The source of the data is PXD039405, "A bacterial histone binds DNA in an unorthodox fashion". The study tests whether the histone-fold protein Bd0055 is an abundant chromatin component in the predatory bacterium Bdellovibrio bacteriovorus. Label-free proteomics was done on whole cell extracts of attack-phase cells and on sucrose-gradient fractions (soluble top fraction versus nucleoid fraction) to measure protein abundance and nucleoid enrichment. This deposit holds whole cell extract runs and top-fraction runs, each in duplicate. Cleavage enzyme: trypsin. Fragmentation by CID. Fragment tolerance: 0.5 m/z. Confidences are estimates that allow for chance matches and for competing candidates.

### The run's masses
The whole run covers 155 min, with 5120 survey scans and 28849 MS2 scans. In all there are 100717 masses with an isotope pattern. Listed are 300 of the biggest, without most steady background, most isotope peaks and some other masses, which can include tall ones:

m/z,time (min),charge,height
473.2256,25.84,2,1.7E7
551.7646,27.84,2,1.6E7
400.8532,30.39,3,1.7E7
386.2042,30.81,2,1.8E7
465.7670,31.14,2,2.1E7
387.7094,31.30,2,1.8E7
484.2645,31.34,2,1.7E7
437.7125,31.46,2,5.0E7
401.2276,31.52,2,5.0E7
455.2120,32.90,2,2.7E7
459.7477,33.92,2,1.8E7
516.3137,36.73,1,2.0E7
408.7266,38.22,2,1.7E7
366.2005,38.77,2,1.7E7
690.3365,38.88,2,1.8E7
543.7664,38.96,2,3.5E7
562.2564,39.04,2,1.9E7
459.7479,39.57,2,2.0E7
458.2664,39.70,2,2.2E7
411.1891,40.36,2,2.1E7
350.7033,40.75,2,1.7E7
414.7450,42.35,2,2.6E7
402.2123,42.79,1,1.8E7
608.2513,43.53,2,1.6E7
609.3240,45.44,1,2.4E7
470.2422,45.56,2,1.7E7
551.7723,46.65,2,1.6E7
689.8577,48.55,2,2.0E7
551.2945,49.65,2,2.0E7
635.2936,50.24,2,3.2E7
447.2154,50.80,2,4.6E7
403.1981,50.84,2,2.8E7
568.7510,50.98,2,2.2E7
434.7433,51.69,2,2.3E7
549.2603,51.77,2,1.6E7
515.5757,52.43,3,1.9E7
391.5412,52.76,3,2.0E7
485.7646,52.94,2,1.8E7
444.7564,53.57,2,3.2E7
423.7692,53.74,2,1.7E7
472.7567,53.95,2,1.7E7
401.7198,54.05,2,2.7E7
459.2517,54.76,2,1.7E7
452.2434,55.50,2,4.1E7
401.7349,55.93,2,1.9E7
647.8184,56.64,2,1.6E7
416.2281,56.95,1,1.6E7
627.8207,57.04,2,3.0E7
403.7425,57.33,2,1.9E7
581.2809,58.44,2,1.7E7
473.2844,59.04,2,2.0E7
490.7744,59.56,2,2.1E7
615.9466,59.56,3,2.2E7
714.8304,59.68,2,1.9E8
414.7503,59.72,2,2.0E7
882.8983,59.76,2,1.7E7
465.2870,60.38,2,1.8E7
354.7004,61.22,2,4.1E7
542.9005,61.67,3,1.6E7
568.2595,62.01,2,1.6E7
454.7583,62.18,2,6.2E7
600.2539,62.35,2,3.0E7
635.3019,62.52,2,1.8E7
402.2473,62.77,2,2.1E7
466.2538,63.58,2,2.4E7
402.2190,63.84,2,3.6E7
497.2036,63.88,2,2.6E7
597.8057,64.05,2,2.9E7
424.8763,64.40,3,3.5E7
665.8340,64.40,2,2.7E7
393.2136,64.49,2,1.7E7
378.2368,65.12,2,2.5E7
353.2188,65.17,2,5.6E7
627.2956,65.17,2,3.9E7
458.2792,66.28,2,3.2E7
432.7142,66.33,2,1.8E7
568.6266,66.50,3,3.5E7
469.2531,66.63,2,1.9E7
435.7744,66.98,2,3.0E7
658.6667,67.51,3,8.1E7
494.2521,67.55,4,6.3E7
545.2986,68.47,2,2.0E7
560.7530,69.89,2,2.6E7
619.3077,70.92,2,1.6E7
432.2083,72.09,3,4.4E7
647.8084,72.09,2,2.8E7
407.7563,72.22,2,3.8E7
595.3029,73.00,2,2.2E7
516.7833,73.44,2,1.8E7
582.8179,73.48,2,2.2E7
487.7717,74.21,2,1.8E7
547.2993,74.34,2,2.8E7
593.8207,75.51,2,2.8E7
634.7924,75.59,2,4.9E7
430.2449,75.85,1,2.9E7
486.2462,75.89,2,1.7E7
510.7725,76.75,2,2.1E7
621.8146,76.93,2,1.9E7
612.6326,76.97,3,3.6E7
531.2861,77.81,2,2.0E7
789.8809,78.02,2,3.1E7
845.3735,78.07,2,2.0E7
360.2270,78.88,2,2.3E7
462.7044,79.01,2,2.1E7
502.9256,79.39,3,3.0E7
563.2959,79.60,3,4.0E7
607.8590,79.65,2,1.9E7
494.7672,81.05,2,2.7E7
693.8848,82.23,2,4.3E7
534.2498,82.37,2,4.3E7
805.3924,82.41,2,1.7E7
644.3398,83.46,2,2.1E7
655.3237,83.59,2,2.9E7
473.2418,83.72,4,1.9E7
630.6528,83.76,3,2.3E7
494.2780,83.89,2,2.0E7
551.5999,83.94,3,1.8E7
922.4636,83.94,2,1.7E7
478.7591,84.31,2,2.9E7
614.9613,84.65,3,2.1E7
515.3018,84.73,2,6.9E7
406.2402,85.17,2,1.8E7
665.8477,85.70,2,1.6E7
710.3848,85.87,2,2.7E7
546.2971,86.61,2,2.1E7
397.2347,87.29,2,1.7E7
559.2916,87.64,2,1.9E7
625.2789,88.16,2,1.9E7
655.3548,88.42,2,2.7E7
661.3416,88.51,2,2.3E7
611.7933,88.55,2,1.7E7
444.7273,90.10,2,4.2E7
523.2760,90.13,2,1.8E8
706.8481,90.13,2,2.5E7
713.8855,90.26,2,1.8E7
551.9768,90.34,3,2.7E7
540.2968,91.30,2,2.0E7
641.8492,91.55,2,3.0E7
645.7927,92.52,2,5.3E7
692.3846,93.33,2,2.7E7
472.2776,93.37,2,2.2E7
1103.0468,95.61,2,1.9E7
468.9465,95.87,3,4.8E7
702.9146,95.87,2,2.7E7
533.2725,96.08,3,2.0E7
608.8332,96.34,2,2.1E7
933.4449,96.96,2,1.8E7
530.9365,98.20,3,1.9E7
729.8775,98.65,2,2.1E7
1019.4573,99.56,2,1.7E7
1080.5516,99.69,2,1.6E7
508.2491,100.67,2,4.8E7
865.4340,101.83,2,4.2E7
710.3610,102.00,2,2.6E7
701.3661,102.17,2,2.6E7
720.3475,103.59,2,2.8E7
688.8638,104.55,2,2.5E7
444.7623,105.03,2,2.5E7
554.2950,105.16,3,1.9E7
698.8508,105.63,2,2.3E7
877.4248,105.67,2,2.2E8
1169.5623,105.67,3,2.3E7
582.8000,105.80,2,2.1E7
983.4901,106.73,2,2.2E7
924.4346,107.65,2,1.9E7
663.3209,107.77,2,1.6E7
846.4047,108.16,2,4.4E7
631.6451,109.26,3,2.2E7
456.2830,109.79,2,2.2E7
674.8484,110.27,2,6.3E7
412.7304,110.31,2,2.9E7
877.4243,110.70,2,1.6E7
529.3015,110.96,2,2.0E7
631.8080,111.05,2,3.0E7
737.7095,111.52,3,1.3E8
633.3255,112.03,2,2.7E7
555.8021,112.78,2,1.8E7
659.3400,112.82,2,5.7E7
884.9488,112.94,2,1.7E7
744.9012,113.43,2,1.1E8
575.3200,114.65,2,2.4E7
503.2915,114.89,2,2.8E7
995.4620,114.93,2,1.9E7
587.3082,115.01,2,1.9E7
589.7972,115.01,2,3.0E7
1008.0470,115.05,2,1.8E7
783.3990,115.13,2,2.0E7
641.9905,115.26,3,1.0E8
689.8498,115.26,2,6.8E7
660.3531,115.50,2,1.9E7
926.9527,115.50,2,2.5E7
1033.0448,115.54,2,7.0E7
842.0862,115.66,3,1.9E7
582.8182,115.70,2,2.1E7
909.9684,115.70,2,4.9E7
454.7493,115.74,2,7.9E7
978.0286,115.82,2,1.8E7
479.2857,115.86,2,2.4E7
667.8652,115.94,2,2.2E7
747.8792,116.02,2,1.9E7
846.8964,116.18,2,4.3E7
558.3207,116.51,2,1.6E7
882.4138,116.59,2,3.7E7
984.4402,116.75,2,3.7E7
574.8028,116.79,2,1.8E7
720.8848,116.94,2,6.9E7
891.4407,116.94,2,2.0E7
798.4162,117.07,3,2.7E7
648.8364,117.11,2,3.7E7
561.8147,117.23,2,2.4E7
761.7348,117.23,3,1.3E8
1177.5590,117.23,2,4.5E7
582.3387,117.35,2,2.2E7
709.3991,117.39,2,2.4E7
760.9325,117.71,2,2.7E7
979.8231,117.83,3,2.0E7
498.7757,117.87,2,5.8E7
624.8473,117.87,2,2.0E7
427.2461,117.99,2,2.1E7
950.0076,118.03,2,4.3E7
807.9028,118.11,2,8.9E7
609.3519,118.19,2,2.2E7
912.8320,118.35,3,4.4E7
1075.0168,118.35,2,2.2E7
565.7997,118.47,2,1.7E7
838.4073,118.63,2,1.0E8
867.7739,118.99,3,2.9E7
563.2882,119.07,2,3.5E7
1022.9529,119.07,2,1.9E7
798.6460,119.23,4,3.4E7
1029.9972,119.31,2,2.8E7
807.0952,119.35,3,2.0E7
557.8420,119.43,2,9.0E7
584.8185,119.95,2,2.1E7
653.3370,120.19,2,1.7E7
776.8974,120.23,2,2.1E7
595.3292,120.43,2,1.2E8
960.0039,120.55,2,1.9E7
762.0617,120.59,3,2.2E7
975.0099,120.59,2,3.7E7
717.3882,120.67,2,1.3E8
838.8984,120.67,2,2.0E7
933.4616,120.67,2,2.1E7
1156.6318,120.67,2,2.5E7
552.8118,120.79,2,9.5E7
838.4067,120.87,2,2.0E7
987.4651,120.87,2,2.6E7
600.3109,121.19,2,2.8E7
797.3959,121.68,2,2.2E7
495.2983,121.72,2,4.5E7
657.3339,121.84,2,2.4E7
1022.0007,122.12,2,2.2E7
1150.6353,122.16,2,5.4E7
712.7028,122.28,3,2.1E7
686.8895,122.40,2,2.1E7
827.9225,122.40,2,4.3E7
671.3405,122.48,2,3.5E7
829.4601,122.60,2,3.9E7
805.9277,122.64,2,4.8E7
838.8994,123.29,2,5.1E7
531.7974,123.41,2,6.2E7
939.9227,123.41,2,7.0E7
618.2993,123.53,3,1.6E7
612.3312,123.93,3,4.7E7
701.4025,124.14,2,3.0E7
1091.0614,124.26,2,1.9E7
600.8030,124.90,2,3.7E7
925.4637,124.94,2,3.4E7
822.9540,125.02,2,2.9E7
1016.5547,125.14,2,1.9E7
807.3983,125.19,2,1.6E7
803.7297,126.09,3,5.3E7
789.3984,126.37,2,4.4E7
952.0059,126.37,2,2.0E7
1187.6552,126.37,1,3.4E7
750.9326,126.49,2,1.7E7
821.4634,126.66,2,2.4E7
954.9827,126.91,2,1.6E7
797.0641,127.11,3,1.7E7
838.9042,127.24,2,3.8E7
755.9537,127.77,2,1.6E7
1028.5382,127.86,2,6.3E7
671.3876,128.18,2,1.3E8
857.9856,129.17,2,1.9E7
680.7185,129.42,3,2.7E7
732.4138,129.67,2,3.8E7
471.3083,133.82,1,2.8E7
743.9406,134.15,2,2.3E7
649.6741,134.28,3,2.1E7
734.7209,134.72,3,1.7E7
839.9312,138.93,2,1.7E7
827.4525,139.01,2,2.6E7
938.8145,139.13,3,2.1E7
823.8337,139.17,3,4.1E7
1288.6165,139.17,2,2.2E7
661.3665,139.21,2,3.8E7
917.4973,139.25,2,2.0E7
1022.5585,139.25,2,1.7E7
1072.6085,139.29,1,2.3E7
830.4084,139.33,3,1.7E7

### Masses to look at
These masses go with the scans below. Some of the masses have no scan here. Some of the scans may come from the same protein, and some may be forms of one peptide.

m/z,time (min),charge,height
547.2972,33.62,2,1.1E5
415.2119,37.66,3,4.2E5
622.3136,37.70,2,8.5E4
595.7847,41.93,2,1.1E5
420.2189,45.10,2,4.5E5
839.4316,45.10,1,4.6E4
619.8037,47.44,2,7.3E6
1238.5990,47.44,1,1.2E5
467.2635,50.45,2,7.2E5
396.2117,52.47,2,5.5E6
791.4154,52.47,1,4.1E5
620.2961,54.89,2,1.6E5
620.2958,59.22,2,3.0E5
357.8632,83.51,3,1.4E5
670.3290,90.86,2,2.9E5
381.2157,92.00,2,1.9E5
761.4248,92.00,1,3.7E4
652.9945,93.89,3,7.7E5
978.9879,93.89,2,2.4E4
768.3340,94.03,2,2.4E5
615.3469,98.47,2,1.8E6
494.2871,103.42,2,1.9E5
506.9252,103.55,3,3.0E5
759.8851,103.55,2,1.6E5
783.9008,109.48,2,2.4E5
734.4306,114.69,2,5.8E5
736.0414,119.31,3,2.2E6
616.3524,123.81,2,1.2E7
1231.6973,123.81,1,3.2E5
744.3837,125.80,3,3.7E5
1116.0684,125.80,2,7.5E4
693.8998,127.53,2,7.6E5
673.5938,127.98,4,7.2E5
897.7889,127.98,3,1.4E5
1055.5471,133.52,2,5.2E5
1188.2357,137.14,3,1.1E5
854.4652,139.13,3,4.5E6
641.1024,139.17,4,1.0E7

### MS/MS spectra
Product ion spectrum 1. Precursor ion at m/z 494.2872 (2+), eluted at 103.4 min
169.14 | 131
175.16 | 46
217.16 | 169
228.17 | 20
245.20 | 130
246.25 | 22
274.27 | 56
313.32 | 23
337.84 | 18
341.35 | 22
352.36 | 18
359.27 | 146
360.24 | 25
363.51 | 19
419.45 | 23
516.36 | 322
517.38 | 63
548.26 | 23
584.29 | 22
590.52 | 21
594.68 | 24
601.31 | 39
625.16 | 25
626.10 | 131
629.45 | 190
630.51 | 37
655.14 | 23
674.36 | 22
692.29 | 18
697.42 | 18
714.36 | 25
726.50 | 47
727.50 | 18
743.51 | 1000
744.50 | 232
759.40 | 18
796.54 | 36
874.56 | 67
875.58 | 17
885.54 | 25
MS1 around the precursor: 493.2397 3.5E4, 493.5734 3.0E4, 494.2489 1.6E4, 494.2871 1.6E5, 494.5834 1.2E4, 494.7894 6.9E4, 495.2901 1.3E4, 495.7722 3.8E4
Putative peptide: LMNLELVR
Confidence: high
Source protein: Nicotinate-nucleotide adenylyltransferase (Bd2547, Q6MK64)
Marked peaks:
* 175.16 = y1
* 217.16 = a2
* 228.17 = b2-17
* 245.20 = b2
* 274.27 = y2
* 341.35 = b3-18
* 359.27 = b3
* 360.24 = b3 iso1
* 516.36 = y4
* 517.38 = y4 iso1
* 584.29 = b5-17
* 601.31 = b5
* 629.45 = y5
* 630.51 = y5 iso1
* 697.42 = b6-17
* 714.36 = b6
* 726.50 = y6-17
* 727.50 = y6-17 iso1
* 743.51 = y6
* 744.50 = y6 iso1
* 796.54 = b7-17
* 874.56 = y7
* 875.58 = y7 iso1

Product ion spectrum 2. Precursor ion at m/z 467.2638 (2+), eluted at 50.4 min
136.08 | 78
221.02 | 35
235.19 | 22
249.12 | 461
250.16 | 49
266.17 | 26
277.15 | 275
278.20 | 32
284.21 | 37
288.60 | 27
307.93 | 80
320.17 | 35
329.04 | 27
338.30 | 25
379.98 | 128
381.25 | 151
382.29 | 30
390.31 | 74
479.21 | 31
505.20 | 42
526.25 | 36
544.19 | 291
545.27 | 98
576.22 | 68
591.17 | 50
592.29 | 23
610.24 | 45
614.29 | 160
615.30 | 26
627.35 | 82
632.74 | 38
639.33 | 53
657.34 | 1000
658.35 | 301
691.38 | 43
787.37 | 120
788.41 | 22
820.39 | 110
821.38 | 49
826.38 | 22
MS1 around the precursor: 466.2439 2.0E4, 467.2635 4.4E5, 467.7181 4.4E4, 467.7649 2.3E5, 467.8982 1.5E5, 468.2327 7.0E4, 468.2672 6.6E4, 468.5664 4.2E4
Putative peptide: LYIYPHK
Confidence: high
Source protein: Nicotinate-nucleotide adenylyltransferase (Bd2547, Q6MK64)
Marked peaks:
* 136.08 = Y immonium
* 249.12 = a2
* 266.17 = y2-18
* 277.15 = b2
* 284.21 = y2
* 381.25 = y3
* 382.29 = y3 iso1
* 390.31 = b3
* 526.25 = y4-18
* 544.19 = y4
* 545.27 = y4 iso1
* 639.33 = y5-18
* 657.34 = y5
* 658.35 = y5 iso1
* 787.37 = b6
* 788.41 = b6 iso1
* 820.39 = y6
* 821.38 = y6 iso1

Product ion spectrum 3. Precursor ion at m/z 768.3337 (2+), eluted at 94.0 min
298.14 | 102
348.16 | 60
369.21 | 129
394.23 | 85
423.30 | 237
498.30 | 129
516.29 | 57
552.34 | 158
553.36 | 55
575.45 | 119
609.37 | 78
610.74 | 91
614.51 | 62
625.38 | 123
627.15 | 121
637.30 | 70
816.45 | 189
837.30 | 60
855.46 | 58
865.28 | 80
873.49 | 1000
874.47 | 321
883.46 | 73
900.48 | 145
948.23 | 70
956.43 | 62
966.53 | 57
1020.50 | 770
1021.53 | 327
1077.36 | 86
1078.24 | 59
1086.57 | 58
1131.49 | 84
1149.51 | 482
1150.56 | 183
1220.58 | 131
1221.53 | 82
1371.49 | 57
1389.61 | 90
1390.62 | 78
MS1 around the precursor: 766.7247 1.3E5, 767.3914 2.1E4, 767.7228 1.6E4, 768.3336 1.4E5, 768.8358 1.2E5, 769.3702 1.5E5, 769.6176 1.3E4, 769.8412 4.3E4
Putative peptide: EDAAEM[Oxidation]GYTEYLK
Confidence: high
Source protein: Putative glutamate--cysteine ligase 2 (Bd2263, Q6MKW4)
Marked peaks:
* 298.14 = b3-18
* 369.21 = b4-18
* 423.30 = y3
* 498.30 = b5-18
* 516.29 = b5
* 552.34 = y4
* 553.36 = y4 iso1
* 575.45 = y9^2
* 610.74 = y10^2
* 637.30 = y11-18^2
* 816.45 = y6
* 855.46 = y7-18
* 865.28 = b8-18
* 873.49 = y7
* 874.47 = y7 iso1
* 883.46 = b8
* 956.43 = a9
* 966.53 = b9-18
* 1020.50 = y8
* 1021.53 = y8 iso1
* 1131.49 = y9-18
* 1149.51 = y9
* 1150.56 = y9 iso1
* 1220.58 = y10
* 1221.53 = y10 iso1
* 1371.49 = b12-18
* 1389.61 = b12
* 1390.62 = b12 iso1

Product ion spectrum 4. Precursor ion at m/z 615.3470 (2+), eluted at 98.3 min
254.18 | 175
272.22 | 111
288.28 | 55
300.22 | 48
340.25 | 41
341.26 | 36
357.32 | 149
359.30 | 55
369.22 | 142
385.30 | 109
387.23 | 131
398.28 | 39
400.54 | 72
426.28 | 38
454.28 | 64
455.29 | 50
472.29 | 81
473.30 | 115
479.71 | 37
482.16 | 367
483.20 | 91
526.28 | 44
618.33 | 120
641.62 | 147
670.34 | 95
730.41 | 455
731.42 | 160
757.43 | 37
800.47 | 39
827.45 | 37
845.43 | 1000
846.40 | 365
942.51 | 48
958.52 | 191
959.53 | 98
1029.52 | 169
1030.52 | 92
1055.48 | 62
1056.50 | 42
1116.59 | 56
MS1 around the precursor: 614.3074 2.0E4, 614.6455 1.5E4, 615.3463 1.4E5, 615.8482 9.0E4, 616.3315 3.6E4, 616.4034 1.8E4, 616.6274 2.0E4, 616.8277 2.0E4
Putative peptide: ISAIDIGSNAIR
Confidence: fairly high
Marked peaks:
* 254.18 = b3-18
* 272.22 = b3
* 288.28 = y2
* 300.22 = y6-18^2
* 359.30 = y3
* 385.30 = b4
* 472.29 = a5
* 473.30 = y4
* 479.71 = y9^2
* 482.16 = b5-18
* 483.20 = b5-18 iso1
* 670.34 = b7
* 730.41 = y7
* 731.42 = y7 iso1
* 757.43 = b8
* 827.45 = y8-18
* 845.43 = y8
* 846.40 = y8 iso1
* 942.51 = b10
* 958.52 = y9
* 959.53 = y9 iso1
* 1029.52 = y10
* 1030.52 = y10 iso1
* 1055.48 = b11
* 1056.50 = b11 iso1
* 1116.59 = y11

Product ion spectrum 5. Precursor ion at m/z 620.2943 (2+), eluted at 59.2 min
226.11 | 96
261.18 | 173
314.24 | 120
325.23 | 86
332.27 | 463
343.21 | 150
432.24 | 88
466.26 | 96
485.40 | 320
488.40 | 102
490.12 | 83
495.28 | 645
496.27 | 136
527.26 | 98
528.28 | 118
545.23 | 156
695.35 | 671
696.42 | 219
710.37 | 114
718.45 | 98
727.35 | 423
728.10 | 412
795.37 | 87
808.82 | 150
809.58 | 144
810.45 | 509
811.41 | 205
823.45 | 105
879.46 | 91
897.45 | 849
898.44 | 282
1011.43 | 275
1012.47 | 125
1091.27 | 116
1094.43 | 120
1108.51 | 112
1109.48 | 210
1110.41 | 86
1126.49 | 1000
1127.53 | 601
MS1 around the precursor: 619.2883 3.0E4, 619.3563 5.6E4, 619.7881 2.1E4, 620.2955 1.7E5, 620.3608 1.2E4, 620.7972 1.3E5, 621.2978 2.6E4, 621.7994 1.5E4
Putative peptide: IN[Deamidated]NSDSLYANK
Confidence: low
Runners-up: INN[Deamidated]SDSLYANK, low
Too few site-determining ions to place the modification firmly.
Source protein: fructose-bisphosphate aldolase (fba, Q6MKP8)
Marked peaks, taking the likeliest candidate:
* 261.18 = y2
* 314.24 = y3-18
* 325.23 = b3-18
* 332.27 = y3
* 343.21 = b3
* 495.28 = y4
* 496.27 = y4 iso1
* 527.26 = b5-18
* 528.28 = b5-17
* 545.23 = b5
* 695.35 = y6
* 696.42 = y6 iso1
* 727.35 = b7-18
* 810.45 = y7
* 811.41 = y7 iso1
* 879.46 = y8-18
* 897.45 = y8
* 898.44 = y8 iso1
* 1011.43 = y9
* 1012.47 = y9 iso1
* 1108.51 = y10-18
* 1109.48 = y10-17
* 1110.41 = y10-17 iso1
* 1126.49 = y10
* 1127.53 = y10 iso1

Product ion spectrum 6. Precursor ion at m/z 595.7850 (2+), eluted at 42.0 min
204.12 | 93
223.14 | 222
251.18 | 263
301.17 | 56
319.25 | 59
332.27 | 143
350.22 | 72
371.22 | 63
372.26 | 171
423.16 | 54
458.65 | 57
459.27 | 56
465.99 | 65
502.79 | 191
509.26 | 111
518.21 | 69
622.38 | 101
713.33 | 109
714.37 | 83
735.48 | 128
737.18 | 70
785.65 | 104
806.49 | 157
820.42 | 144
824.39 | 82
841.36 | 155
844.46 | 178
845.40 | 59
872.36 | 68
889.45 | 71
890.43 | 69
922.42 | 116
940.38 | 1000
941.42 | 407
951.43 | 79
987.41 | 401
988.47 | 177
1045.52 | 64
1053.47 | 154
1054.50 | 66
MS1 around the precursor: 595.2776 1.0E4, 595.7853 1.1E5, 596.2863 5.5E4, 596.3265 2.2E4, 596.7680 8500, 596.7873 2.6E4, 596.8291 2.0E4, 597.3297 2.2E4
Putative peptide: HIVQSC[Carbamidomethyl]FN[Deamidated]GK
Confidence: high
Source protein: fructose-bisphosphate aldolase (fba, Q6MKP8)
Marked peaks:
* 204.12 = y2
* 223.14 = a2
* 251.18 = b2
* 301.17 = y3-18
* 319.25 = y3
* 332.27 = b3-18
* 350.22 = b3
* 518.21 = y9-18^2
* 713.33 = y6
* 824.39 = y7-17
* 841.36 = y7
* 872.36 = b7
* 922.42 = y8-18
* 940.38 = y8
* 941.42 = y8 iso1
* 987.41 = b8
* 988.47 = b8 iso1
* 1053.47 = y9
* 1054.50 = y9 iso1

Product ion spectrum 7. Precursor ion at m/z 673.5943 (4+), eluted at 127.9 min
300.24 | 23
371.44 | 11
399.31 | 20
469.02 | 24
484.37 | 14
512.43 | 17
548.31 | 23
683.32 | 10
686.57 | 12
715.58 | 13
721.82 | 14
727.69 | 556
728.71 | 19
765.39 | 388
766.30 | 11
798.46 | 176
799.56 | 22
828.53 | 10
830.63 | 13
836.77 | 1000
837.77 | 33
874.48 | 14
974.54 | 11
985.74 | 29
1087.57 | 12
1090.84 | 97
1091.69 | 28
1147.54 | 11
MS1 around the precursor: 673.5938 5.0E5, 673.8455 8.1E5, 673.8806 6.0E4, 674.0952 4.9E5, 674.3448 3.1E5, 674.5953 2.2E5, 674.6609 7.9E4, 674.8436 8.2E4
Putative peptide: ALDVLPIMELTMHNLTTDGHVNEK
Confidence: fairly high
Source protein: Nicotinate-nucleotide adenylyltransferase (Bd2547, Q6MK64)
Marked peaks:
* 300.24 = b3
* 399.31 = b4
* 727.69 = y19^3
* 765.39 = y20^3
* 798.46 = y7
* 799.56 = y7 iso1
* 836.77 = y22^3
* 985.74 = y17^2
* 1090.84 = y19^2

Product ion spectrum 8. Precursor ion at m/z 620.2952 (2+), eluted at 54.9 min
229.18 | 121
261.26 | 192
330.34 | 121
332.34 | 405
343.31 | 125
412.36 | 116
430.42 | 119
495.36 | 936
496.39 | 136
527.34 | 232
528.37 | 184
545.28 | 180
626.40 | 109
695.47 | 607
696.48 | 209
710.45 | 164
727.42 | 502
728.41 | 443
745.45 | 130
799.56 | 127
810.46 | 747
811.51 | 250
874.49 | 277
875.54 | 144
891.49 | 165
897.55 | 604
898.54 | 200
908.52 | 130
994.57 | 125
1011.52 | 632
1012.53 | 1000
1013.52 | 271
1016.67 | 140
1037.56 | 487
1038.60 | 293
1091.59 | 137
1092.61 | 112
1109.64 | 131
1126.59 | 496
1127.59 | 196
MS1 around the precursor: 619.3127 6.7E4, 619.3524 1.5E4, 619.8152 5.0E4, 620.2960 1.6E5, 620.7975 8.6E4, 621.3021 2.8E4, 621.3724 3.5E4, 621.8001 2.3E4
Putative peptide: IN[Deamidated]NSDSLYANK
Confidence: fairly high
Runners-up: INN[Deamidated]SDSLYANK, very low
Too few site-determining ions to place the modification firmly.
Source protein: fructose-bisphosphate aldolase (fba, Q6MKP8)
Marked peaks, taking the likeliest candidate:
* 229.18 = b2
* 261.26 = y2
* 332.34 = y3
* 343.31 = b3
* 412.36 = b4-18
* 430.42 = b4
* 495.36 = y4
* 496.39 = y4 iso1
* 527.34 = b5-18
* 545.28 = b5
* 695.47 = y6
* 696.48 = y6 iso1
* 727.42 = b7-18
* 745.45 = b7
* 810.46 = y7
* 811.51 = y7 iso1
* 891.49 = b8-17
* 897.55 = y8
* 898.54 = y8 iso1
* 908.52 = b8
* 994.57 = y9-17
* 1011.52 = y9
* 1109.64 = y10-17
* 1126.59 = y10
* 1127.59 = y10 iso1

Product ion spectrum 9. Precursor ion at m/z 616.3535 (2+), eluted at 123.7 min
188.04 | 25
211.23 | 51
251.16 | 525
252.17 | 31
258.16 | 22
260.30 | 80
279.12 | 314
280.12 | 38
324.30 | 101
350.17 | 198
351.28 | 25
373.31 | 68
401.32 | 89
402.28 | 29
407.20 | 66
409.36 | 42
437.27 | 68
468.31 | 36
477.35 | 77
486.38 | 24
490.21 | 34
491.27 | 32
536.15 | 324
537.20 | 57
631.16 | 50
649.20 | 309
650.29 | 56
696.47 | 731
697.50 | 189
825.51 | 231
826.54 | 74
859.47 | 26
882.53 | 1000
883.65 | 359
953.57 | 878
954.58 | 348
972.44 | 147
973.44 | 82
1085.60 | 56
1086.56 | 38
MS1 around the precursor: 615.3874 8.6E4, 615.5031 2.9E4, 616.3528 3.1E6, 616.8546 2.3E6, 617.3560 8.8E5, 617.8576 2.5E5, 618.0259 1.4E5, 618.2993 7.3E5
Putative peptide: DYAGEIPLILK
Confidence: high
Source protein: fructose-bisphosphate aldolase (fba, Q6MKP8)
Marked peaks:
* 251.16 = a2
* 260.30 = y2
* 279.12 = b2
* 350.17 = b3
* 351.28 = b3 iso1
* 373.31 = y3
* 407.20 = b4
* 477.35 = y9^2
* 486.38 = y4
* 536.15 = b5
* 537.20 = b5 iso1
* 631.16 = b6-18
* 649.20 = b6
* 650.29 = b6 iso1
* 696.47 = y6
* 697.50 = y6 iso1
* 825.51 = y7
* 826.54 = y7 iso1
* 859.47 = b8
* 882.53 = y8
* 883.65 = y8 iso1
* 953.57 = y9
* 954.58 = y9 iso1
* 972.44 = b9
* 973.44 = b9 iso1
* 1085.60 = b10
* 1086.56 = b10 iso1

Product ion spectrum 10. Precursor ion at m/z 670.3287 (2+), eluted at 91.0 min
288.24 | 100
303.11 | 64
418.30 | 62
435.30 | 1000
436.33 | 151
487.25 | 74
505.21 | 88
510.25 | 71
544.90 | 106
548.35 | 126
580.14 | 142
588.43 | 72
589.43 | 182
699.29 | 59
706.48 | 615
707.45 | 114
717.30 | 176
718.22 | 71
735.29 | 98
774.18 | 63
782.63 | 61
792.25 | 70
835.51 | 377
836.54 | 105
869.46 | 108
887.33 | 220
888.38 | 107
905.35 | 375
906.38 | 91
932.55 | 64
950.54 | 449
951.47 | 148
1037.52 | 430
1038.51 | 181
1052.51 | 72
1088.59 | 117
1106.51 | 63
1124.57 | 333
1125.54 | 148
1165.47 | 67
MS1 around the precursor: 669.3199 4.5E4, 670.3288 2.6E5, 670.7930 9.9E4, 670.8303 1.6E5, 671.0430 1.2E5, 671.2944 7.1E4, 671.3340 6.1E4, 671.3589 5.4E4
Putative peptide: SGASSDETGIFLR
Confidence: high
Source protein: Type III pantothenate kinase (coaX, Q6MHI0)
Marked peaks:
* 288.24 = y2
* 303.11 = b4
* 435.30 = y3
* 436.33 = y3 iso1
* 487.25 = b6-18
* 505.21 = b6
* 510.25 = y9-18^2
* 548.35 = y4
* 588.43 = y5-17
* 589.43 = y11-18^2
* 706.48 = y6
* 707.45 = y6 iso1
* 717.30 = b8-18
* 718.22 = b8-18 iso1
* 735.29 = b8
* 774.18 = b9-18
* 792.25 = b9
* 835.51 = y7
* 836.54 = y7 iso1
* 887.33 = b10-18
* 888.38 = b10-18 iso1
* 905.35 = b10
* 906.38 = b10 iso1
* 932.55 = y8-18
* 950.54 = y8
* 951.47 = y8 iso1
* 1037.52 = y9
* 1038.51 = y9 iso1
* 1052.51 = b11
* 1106.51 = y10-18
* 1124.57 = y10
* 1125.54 = y10 iso1
* 1165.47 = b12

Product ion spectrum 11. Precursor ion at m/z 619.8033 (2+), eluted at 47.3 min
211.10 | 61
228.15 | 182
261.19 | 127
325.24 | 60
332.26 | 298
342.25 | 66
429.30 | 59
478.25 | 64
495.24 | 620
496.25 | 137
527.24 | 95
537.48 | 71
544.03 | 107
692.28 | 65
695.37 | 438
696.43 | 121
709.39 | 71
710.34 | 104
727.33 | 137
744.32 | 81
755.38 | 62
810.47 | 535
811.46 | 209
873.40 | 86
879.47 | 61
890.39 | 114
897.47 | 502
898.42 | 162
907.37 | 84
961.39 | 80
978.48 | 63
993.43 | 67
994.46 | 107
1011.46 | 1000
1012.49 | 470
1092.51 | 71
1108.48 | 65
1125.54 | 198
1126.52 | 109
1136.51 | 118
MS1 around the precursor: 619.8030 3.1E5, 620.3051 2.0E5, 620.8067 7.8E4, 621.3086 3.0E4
Relative to scan 8, this peptide measures about 0.98 Da lighter. The peaks in common include scan 8's y2, y3, y4, y6, y7, y8 and y9.
Putative peptide: INNSDSLYANK
Confidence: high
Source protein: fructose-bisphosphate aldolase (fba, Q6MKP8)
Marked peaks:
* 211.10 = b2-17
* 228.15 = b2
* 261.19 = y2
* 325.24 = b3-17
* 332.26 = y3
* 342.25 = b3
* 429.30 = b4
* 478.25 = y4-17
* 495.24 = y4
* 496.25 = y4 iso1
* 527.24 = b5-17
* 695.37 = y6
* 696.43 = y6 iso1
* 727.33 = b7-17
* 744.32 = b7
* 810.47 = y7
* 811.46 = y7 iso1
* 890.39 = b8-17
* 897.47 = y8
* 898.42 = y8 iso1
* 907.37 = b8
* 961.39 = b9-17
* 978.48 = b9
* 993.43 = y9-18
* 994.46 = y9-17
* 1011.46 = y9
* 1012.49 = y9 iso1
* 1092.51 = b10
* 1108.48 = y10-17
* 1125.54 = y10
* 1126.52 = y10 iso1

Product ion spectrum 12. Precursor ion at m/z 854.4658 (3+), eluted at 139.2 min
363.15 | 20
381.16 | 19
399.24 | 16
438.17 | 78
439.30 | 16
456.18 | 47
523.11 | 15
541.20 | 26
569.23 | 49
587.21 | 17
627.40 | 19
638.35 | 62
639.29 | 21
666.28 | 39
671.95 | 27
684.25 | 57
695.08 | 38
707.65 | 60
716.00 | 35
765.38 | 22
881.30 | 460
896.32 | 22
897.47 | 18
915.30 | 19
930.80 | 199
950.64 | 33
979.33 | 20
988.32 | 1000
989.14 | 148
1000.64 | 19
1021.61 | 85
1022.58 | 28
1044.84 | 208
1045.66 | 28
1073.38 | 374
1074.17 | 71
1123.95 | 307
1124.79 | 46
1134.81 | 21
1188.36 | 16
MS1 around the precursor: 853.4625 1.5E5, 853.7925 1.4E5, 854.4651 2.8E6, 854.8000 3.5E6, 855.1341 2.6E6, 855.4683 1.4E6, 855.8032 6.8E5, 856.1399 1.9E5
Putative peptide: EGETGIDVIAYAAHIAAQLGAHIIK
Confidence: high
Source protein: fructose-bisphosphate aldolase (fba, Q6MKP8)
Marked peaks:
* 456.18 = b5-18
* 569.23 = b6-18
* 587.21 = b6
* 638.35 = y6
* 639.29 = y6 iso1
* 671.95 = y13^2
* 684.25 = b7-18
* 707.65 = y14^2
* 716.00 = y21^3
* 881.30 = y17^2
* 930.80 = y18^2
* 950.64 = y9
* 988.32 = y19^2
* 1021.61 = y10
* 1022.58 = y10 iso1
* 1044.84 = y20^2
* 1073.38 = y21^2
* 1123.95 = y22^2
* 1134.81 = y11

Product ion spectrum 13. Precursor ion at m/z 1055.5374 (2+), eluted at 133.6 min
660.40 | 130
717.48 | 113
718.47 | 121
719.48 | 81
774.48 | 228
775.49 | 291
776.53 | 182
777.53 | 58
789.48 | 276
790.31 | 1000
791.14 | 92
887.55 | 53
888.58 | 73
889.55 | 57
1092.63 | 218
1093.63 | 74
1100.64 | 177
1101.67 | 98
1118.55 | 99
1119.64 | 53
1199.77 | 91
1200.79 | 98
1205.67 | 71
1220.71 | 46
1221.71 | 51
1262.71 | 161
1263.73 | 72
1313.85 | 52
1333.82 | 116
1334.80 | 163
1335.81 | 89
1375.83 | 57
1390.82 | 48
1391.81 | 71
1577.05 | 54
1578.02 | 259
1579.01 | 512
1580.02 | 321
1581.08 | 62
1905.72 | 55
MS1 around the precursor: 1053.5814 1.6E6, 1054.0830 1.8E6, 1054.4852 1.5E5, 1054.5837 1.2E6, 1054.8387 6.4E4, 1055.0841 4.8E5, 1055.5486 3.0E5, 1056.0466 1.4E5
Putative peptide: no peptide assigned

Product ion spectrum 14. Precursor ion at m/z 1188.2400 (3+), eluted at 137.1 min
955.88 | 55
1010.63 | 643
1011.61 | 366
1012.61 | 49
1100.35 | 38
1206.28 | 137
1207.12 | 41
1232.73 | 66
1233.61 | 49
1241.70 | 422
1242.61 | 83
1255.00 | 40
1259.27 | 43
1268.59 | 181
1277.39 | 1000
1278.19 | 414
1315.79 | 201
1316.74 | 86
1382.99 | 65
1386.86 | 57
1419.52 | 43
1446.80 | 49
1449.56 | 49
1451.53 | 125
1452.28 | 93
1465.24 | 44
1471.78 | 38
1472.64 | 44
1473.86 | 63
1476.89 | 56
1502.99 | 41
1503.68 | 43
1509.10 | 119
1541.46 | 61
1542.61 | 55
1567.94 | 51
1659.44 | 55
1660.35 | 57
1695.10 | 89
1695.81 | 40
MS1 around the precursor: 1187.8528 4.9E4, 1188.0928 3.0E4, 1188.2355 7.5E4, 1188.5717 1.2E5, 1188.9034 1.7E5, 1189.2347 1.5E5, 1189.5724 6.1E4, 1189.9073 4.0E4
Putative peptide: no peptide assigned

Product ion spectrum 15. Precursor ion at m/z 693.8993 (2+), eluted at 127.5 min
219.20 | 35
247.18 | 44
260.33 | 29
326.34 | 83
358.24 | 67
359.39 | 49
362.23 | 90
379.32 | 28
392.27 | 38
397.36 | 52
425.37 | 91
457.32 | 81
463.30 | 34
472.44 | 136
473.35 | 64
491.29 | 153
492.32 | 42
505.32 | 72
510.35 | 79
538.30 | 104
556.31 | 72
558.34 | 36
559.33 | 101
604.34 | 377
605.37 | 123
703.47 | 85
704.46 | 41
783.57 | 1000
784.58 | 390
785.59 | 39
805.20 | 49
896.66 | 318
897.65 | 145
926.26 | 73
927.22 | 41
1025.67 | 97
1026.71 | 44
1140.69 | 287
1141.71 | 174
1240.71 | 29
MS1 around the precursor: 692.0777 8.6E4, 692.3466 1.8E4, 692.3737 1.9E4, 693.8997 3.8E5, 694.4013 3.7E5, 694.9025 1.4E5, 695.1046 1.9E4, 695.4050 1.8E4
Putative peptide: VFDEIVPDLVLK
Confidence: high
Source protein: Type III pantothenate kinase (coaX, Q6MHI0)
Marked peaks:
* 219.20 = a2
* 247.18 = b2
* 260.33 = y2
* 362.23 = b3
* 392.27 = y7^2
* 463.30 = a4
* 472.44 = y4
* 491.29 = b4
* 492.32 = b4 iso1
* 604.34 = b5
* 605.37 = b5 iso1
* 703.47 = b6
* 704.46 = b6 iso1
* 783.57 = y7
* 784.58 = y7 iso1
* 896.66 = y8
* 897.65 = y8 iso1
* 1025.67 = y9
* 1026.71 = y9 iso1
* 1140.69 = y10
* 1141.71 = y10 iso1
* 1240.71 = b11

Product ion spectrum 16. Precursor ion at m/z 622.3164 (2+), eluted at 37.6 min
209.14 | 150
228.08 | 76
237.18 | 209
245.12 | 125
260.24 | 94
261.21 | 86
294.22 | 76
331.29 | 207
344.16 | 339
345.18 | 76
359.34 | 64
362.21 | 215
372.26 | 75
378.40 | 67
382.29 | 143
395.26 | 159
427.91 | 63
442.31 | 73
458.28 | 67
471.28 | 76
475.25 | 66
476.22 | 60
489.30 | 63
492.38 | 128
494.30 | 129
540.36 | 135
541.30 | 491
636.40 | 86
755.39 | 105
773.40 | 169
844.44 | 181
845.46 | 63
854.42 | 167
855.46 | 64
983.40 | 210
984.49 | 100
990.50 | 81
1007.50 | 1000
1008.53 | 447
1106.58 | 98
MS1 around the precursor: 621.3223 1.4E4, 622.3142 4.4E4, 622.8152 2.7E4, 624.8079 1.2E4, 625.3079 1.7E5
Putative peptide: HVYAHFVENK
Confidence: high
Source protein: Nicotinate-nucleotide adenylyltransferase (Bd2547, Q6MK64)
Marked peaks:
* 209.14 = a2
* 237.18 = b2
* 261.21 = y2
* 382.29 = b3-18
* 427.91 = b7^2
* 489.30 = y4
* 492.38 = b8^2
* 636.40 = y5
* 755.39 = b6
* 773.40 = y6
* 844.44 = y7
* 845.46 = y7 iso1
* 854.42 = b7
* 855.46 = b7 iso1
* 983.40 = b8
* 984.49 = b8 iso1
* 990.50 = y8-17
* 1007.50 = y8
* 1008.53 = y8 iso1
* 1106.58 = y9

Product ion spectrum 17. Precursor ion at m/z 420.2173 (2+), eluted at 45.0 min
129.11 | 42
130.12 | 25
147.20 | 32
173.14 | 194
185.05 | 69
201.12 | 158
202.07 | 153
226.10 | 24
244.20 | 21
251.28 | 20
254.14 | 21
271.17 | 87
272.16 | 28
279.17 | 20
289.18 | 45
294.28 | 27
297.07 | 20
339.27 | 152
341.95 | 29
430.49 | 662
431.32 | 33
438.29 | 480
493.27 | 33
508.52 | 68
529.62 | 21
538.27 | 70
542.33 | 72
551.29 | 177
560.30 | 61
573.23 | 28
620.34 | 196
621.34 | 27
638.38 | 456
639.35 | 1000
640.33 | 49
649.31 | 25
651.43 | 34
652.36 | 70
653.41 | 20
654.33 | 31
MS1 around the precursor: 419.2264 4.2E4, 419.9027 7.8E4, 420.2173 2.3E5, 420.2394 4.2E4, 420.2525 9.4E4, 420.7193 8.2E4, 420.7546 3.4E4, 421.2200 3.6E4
Putative peptide: SNSIGSFK
Confidence: high
Source protein: Putative glutamate--cysteine ligase 2 (Bd2263, Q6MKW4)
Marked peaks:
* 129.11 = y1-18
* 147.20 = y1
* 185.05 = b2-17
* 202.07 = b2
* 271.17 = b3-18
* 289.18 = b3
* 294.28 = y2
* 438.29 = y4
* 551.29 = y5
* 620.34 = y6-18
* 638.38 = y6

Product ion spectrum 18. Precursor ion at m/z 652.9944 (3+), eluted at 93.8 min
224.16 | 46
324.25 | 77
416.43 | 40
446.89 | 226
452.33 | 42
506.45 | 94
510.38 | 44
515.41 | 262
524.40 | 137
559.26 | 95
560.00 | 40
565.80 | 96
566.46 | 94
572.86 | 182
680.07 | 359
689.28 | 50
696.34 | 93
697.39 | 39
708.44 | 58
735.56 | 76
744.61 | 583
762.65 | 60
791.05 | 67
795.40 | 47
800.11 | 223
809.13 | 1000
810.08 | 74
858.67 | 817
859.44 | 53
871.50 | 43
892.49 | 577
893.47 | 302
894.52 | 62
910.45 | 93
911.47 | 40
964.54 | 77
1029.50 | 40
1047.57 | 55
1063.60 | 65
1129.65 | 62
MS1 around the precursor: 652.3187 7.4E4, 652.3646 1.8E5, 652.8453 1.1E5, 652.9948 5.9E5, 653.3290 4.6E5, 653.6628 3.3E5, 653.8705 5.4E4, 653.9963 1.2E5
Putative peptide: QLVEEDLTHPSYEIQR
Confidence: high
Source protein: Putative glutamate--cysteine ligase 2 (Bd2263, Q6MKW4)
Marked peaks:
* 224.16 = b2-18
* 324.25 = b3-17
* 416.43 = y3
* 446.89 = y7^2
* 452.33 = b4-18
* 506.45 = y8-18^2
* 515.41 = y8^2
* 524.40 = b9-18^2
* 565.80 = y9^2
* 572.86 = y14^3 or b10-18^2
* 680.07 = y11^2
* 696.34 = b6-18
* 708.44 = y5
* 744.61 = y12^2
* 795.40 = y6
* 800.11 = y13-18^2
* 809.13 = y13^2
* 858.67 = y14^2
* 892.49 = y7
* 893.47 = y7 iso1
* 910.45 = b8-18
* 1029.50 = y8
* 1047.57 = b9-18

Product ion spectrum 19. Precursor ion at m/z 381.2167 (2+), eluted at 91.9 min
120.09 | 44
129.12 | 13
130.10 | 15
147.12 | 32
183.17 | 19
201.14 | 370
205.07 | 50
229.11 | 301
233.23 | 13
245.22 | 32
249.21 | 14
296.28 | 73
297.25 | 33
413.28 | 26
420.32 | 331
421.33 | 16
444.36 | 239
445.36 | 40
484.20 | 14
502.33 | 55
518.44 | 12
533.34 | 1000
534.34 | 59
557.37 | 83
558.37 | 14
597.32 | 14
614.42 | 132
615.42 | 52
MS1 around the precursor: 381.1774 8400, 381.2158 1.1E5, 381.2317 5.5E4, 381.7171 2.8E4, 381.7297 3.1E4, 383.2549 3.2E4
Putative peptide: DLLAAMK
Confidence: high
Source protein: Putative glutamate--cysteine ligase 2 (Bd2263, Q6MKW4)
Marked peaks:
* 147.12 = y1
* 201.14 = a2
* 229.11 = b2
* 413.28 = b4
* 420.32 = y4
* 421.33 = y4 iso1
* 533.34 = y5
* 534.34 = y5 iso1
* 597.32 = b6-18

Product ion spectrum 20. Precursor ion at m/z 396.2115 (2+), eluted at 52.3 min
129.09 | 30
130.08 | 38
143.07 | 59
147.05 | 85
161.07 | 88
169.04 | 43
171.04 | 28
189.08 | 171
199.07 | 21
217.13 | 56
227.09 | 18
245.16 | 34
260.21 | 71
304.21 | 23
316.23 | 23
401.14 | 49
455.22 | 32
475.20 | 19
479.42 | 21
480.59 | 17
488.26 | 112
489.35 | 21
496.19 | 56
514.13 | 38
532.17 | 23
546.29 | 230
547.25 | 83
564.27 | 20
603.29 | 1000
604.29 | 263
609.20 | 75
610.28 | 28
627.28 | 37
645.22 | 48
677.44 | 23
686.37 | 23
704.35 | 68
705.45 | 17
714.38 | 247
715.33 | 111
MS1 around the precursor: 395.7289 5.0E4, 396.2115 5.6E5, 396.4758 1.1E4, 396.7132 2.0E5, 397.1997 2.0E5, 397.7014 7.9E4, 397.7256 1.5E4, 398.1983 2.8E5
Putative peptide: STDDLLK
Confidence: high
Source protein: fructose-bisphosphate aldolase (fba, Q6MKP8)
Marked peaks:
* 129.09 = y1-18
* 130.08 = y1-17
* 147.05 = y1
* 161.07 = a2
* 171.04 = b2-18
* 189.08 = b2
* 260.21 = y2
* 304.21 = b3
* 401.14 = b4-18
* 488.26 = y4
* 489.35 = y4 iso1
* 514.13 = b5-18
* 532.17 = b5
* 603.29 = y5
* 604.29 = y5 iso1
* 627.28 = b6-18
* 645.22 = b6
* 686.37 = y6-18
* 704.35 = y6
* 705.45 = y6 iso1

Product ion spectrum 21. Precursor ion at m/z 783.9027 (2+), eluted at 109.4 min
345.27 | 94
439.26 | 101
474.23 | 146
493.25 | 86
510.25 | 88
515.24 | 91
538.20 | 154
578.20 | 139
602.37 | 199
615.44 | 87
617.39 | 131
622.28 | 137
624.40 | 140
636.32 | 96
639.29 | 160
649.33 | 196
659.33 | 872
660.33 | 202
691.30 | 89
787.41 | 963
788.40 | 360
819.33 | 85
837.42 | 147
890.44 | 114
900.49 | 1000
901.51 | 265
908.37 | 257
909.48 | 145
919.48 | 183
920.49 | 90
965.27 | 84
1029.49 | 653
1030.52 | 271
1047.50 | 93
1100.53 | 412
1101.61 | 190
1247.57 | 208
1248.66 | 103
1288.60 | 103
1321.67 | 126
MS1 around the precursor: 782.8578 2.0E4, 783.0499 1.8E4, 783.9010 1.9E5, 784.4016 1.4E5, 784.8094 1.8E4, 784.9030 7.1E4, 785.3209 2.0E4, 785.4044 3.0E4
Putative peptide: YGVFAEIGAGQEVAR
Confidence: high
Source protein: Nicotinate-nucleotide adenylyltransferase (Bd2547, Q6MK64)
Marked peaks:
* 345.27 = y3
* 439.26 = a4
* 474.23 = y4
* 510.25 = a5
* 515.24 = y10^2
* 538.20 = b5
* 602.37 = y5
* 615.44 = y12-18^2
* 624.40 = y12^2
* 639.29 = a6
* 649.33 = b6-18
* 659.33 = y6
* 660.33 = y6 iso1
* 787.41 = y8
* 788.40 = y8 iso1
* 819.33 = b8-18
* 837.42 = b8
* 890.44 = b9-18
* 900.49 = y9
* 901.51 = y9 iso1
* 908.37 = b9
* 909.48 = b9 iso1
* 1029.49 = y10
* 1030.52 = y10 iso1
* 1100.53 = y11
* 1101.61 = y11 iso1
* 1247.57 = y12
* 1248.66 = y12 iso1
* 1321.67 = b13

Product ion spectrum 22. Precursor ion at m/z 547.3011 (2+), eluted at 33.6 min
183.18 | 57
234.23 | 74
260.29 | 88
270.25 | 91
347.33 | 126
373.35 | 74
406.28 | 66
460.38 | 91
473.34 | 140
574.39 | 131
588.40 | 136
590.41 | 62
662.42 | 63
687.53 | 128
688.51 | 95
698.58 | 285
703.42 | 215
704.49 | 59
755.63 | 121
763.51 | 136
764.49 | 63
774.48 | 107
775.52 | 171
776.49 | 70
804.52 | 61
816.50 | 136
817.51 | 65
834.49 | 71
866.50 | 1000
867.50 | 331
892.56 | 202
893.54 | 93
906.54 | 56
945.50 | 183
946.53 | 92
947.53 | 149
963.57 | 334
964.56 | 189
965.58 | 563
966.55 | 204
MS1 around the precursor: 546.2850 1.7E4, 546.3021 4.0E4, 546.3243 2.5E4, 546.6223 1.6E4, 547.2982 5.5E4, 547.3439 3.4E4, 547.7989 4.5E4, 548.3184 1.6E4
Putative peptide: KVYEEQGIK
Confidence: high
Source protein: fructose-bisphosphate aldolase (fba, Q6MKP8)
Marked peaks:
* 260.29 = y2
* 373.35 = b3-18
* 574.39 = y5
* 703.42 = y6
* 704.49 = y6 iso1
* 816.50 = b7-18
* 834.49 = b7
* 866.50 = y7
* 867.50 = y7 iso1
* 947.53 = b8
* 965.58 = y8
* 966.55 = y8 iso1

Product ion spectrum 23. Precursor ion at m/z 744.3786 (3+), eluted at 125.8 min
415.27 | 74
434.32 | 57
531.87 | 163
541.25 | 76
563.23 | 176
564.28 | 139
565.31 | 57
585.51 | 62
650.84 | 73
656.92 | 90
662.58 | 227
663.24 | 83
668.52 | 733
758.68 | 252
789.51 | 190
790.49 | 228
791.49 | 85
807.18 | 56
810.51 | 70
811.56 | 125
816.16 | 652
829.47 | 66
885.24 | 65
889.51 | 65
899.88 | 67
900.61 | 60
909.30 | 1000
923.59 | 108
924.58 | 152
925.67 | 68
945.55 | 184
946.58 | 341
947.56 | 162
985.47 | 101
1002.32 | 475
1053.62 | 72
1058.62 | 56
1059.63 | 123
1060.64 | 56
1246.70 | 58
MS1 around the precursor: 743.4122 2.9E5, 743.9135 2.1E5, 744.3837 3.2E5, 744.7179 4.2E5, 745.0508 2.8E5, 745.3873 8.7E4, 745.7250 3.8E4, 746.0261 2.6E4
Putative peptide: DIWWDIRPSPNYGTLEIR
Confidence: fairly high
Source protein: Putative glutamate--cysteine ligase 2 (Bd2263, Q6MKW4)
Marked peaks:
* 415.27 = b3
* 531.87 = y9^2
* 585.51 = b9^2
* 668.52 = y16^3
* 758.68 = y13^2
* 816.16 = y14^2
* 829.47 = b6
* 909.30 = y15^2
* 985.47 = b7
* 1002.32 = y16^2
* 1058.62 = y17^2
* 1246.70 = y11

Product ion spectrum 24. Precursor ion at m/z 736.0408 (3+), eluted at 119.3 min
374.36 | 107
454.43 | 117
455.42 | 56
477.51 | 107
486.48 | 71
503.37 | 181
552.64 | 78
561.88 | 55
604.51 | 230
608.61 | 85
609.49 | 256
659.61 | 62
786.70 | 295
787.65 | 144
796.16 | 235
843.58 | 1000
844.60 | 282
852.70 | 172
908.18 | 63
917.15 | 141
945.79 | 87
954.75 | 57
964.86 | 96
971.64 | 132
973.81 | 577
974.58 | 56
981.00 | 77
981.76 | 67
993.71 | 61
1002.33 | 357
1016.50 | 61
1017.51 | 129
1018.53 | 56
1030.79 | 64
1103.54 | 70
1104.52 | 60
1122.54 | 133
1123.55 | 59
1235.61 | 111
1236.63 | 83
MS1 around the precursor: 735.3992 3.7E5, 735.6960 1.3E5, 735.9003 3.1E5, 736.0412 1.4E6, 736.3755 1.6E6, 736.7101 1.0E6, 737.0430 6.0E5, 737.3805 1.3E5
Putative peptide: LFTEEHYSDLQGGLLEGLGK
Confidence: high
Source protein: Nicotinate-nucleotide adenylyltransferase (Bd2547, Q6MK64)
Marked peaks:
* 374.36 = y4
* 477.51 = y10-18^2
* 486.48 = y10^2
* 503.37 = y5
* 561.88 = b9^2
* 609.49 = b10-18^2
* 786.70 = y8
* 787.65 = y8 iso1
* 796.16 = b14^2
* 843.58 = y9
* 844.60 = y9 iso1
* 852.70 = b15^2
* 908.18 = b16-18^2
* 917.15 = b16^2
* 945.79 = b17^2
* 971.64 = y10
* 973.81 = y18^2
* 1002.33 = b18^2
* 1030.79 = b19^2
* 1122.54 = b9
* 1123.55 = b9 iso1
* 1235.61 = b10
* 1236.63 = b10 iso1

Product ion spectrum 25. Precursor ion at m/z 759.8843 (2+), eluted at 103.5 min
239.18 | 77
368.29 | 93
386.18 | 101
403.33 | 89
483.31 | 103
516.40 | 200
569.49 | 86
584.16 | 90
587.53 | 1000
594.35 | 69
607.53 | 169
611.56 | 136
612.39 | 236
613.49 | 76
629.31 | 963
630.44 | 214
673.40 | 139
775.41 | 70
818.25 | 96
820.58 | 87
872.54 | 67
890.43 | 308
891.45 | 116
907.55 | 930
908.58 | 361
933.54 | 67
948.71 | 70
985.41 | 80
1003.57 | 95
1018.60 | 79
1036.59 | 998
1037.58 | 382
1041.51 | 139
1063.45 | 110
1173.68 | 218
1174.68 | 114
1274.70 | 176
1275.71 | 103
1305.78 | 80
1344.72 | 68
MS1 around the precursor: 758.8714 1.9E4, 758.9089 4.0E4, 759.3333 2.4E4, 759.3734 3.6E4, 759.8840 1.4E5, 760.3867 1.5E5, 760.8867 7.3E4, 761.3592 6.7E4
Putative peptide: MLTHEYDLLIDR
Confidence: high
Source protein: Nicotinate-nucleotide adenylyltransferase (Bd2547, Q6MK64)
Marked peaks:
* 386.18 = y3-17
* 403.33 = y3
* 483.31 = b4
* 516.40 = y4
* 587.53 = y9^2
* 594.35 = b5-18
* 612.39 = b5
* 613.49 = b5 iso1
* 629.31 = y5
* 630.44 = y5 iso1
* 775.41 = b6
* 872.54 = b7-18
* 890.43 = b7
* 891.45 = b7 iso1
* 907.55 = y7
* 908.58 = y7 iso1
* 985.41 = b8-18
* 1003.57 = b8
* 1018.60 = y8-18
* 1036.59 = y8
* 1037.58 = y8 iso1
* 1173.68 = y9
* 1174.68 = y9 iso1
* 1274.70 = y10
* 1275.71 = y10 iso1
* 1344.72 = b11

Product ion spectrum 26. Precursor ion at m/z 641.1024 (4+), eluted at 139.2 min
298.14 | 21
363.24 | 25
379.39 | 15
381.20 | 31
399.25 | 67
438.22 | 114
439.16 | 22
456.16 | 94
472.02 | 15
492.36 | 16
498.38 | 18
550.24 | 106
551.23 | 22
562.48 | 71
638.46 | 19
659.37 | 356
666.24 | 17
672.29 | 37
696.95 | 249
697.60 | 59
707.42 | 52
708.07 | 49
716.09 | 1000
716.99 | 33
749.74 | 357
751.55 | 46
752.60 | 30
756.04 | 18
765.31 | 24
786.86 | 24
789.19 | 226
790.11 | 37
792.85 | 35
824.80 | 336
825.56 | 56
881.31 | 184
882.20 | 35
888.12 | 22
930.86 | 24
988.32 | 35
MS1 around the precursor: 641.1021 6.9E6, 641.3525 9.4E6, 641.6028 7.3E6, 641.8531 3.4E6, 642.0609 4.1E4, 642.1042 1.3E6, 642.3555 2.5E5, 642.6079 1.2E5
Same neutral mass as scan 12, in a different charge state and at about the same time. The peaks in common include scan 12's y6, y14^2, y17^2, y18^2, y19^2 and y21^3.
Putative peptide: EGETGIDVIAYAAHIAAQLGAHIIK
Confidence: high
Source protein: fructose-bisphosphate aldolase (fba, Q6MKP8)
Marked peaks:
* 298.14 = b3-18
* 399.25 = b4-18
* 456.16 = b5-18
* 550.24 = y16^3
* 638.46 = y6
* 659.37 = y19^3
* 696.95 = y20^3
* 707.42 = y14^2
* 716.09 = y21^3
* 749.74 = y22^3
* 751.55 = y7
* 789.19 = y15^2
* 824.80 = y16^2
* 881.31 = y17^2
* 930.86 = y18^2
* 988.32 = y19^2

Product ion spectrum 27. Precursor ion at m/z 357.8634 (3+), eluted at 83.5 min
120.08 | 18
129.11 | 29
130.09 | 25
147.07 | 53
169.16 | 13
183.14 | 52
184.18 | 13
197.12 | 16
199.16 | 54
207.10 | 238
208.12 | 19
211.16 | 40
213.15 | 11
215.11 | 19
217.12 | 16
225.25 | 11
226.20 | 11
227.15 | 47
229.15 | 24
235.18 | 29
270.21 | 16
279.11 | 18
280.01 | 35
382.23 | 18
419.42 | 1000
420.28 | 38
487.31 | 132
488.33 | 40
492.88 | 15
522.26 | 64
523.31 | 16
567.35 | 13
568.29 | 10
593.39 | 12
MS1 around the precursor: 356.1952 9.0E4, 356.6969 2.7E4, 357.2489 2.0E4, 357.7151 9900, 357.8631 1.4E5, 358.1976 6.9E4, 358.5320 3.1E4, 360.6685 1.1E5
Putative peptide: SFFPAPHLR
Confidence: high
Source protein: Nicotinate-nucleotide adenylyltransferase (Bd2547, Q6MK64)
Marked peaks:
* 207.10 = a2
* 235.18 = b2
* 280.01 = y7^3
* 419.42 = y7^2
* 522.26 = y4
* 523.31 = y4 iso1

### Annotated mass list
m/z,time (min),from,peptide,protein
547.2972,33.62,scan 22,KVYEEQGIK,fba
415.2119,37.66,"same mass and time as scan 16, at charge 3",HVYAHFVENK,Nicotinate-nucleotide adenylyltransferase (Q6MK64)
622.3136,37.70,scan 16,HVYAHFVENK,Nicotinate-nucleotide adenylyltransferase (Q6MK64)
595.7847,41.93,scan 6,HIVQSC[Carbamidomethyl]FN[Deamidated]GK,fba
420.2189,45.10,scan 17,SNSIGSFK,Bd2263
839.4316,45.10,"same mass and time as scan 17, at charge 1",SNSIGSFK,Bd2263
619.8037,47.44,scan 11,INNSDSLYANK,fba
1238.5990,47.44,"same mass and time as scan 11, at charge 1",INNSDSLYANK,fba
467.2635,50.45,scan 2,LYIYPHK,Nicotinate-nucleotide adenylyltransferase (Q6MK64)
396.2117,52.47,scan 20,STDDLLK,fba
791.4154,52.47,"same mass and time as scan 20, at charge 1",STDDLLK,fba
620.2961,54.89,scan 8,IN[Deamidated]NSDSLYANK (site uncertain),fba
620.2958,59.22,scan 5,IN[Deamidated]NSDSLYANK (site uncertain),fba
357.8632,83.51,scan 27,SFFPAPHLR,Nicotinate-nucleotide adenylyltransferase (Q6MK64)
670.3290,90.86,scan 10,SGASSDETGIFLR,coaX
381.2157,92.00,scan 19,DLLAAMK,Bd2263
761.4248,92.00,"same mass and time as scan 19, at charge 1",DLLAAMK,Bd2263
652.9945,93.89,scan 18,QLVEEDLTHPSYEIQR,Bd2263
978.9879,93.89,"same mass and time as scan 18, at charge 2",QLVEEDLTHPSYEIQR,Bd2263
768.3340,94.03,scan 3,EDAAEM[Oxidation]GYTEYLK,Bd2263
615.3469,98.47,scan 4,ISAIDIGSNAIR,-
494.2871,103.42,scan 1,LMNLELVR,Nicotinate-nucleotide adenylyltransferase (Q6MK64)
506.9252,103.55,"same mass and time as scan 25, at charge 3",MLTHEYDLLIDR,Nicotinate-nucleotide adenylyltransferase (Q6MK64)
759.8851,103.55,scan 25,MLTHEYDLLIDR,Nicotinate-nucleotide adenylyltransferase (Q6MK64)
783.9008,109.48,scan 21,YGVFAEIGAGQEVAR,Nicotinate-nucleotide adenylyltransferase (Q6MK64)
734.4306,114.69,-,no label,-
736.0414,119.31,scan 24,LFTEEHYSDLQGGLLEGLGK,Nicotinate-nucleotide adenylyltransferase (Q6MK64)
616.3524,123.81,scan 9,DYAGEIPLILK,fba
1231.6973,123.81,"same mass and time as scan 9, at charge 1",DYAGEIPLILK,fba
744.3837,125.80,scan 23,DIWWDIRPSPNYGTLEIR,Bd2263
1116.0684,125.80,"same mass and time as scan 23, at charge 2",DIWWDIRPSPNYGTLEIR,Bd2263
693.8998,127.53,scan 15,VFDEIVPDLVLK,coaX
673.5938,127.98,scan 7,ALDVLPIMELTMHNLTTDGHVNEK,Nicotinate-nucleotide adenylyltransferase (Q6MK64)
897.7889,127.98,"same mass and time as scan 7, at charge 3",ALDVLPIMELTMHNLTTDGHVNEK,Nicotinate-nucleotide adenylyltransferase (Q6MK64)
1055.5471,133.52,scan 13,no label,-
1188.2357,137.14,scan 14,no label,-
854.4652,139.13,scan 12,EGETGIDVIAYAAHIAAQLGAHIIK,fba
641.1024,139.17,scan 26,EGETGIDVIAYAAHIAAQLGAHIIK,fba

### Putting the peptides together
- Scans 1, 2, 7, 16, 21, 24, 25 and 27: 8 peptides of Nicotinate-nucleotide adenylyltransferase (Bd2547, Q6MK64). These scans cover residues 22-36, 81-92, 211-218, 281-304, 355-374, 382-388 and 398-416 of its 468 residues.
- Scans 3, 17, 18, 19 and 23: 5 peptides of Putative glutamate--cysteine ligase 2 (Bd2263, Q6MKW4). These scans cover residues 215-240 and 316-351 of its 378 residues.
- Scans 5, 6, 8, 9, 11, 12, 20, 22 and 26: 6 peptides of fructose-bisphosphate aldolase (fba, Q6MKP8). These scans cover residues 92-113, 180-204, 219-227, 237-246 and 258-264 of its 307 residues.
- Scans 10 and 15: 2 peptides of Type III pantothenate kinase (coaX, Q6MHI0). These scans cover residues 32-44 and 235-246 of its 256 residues.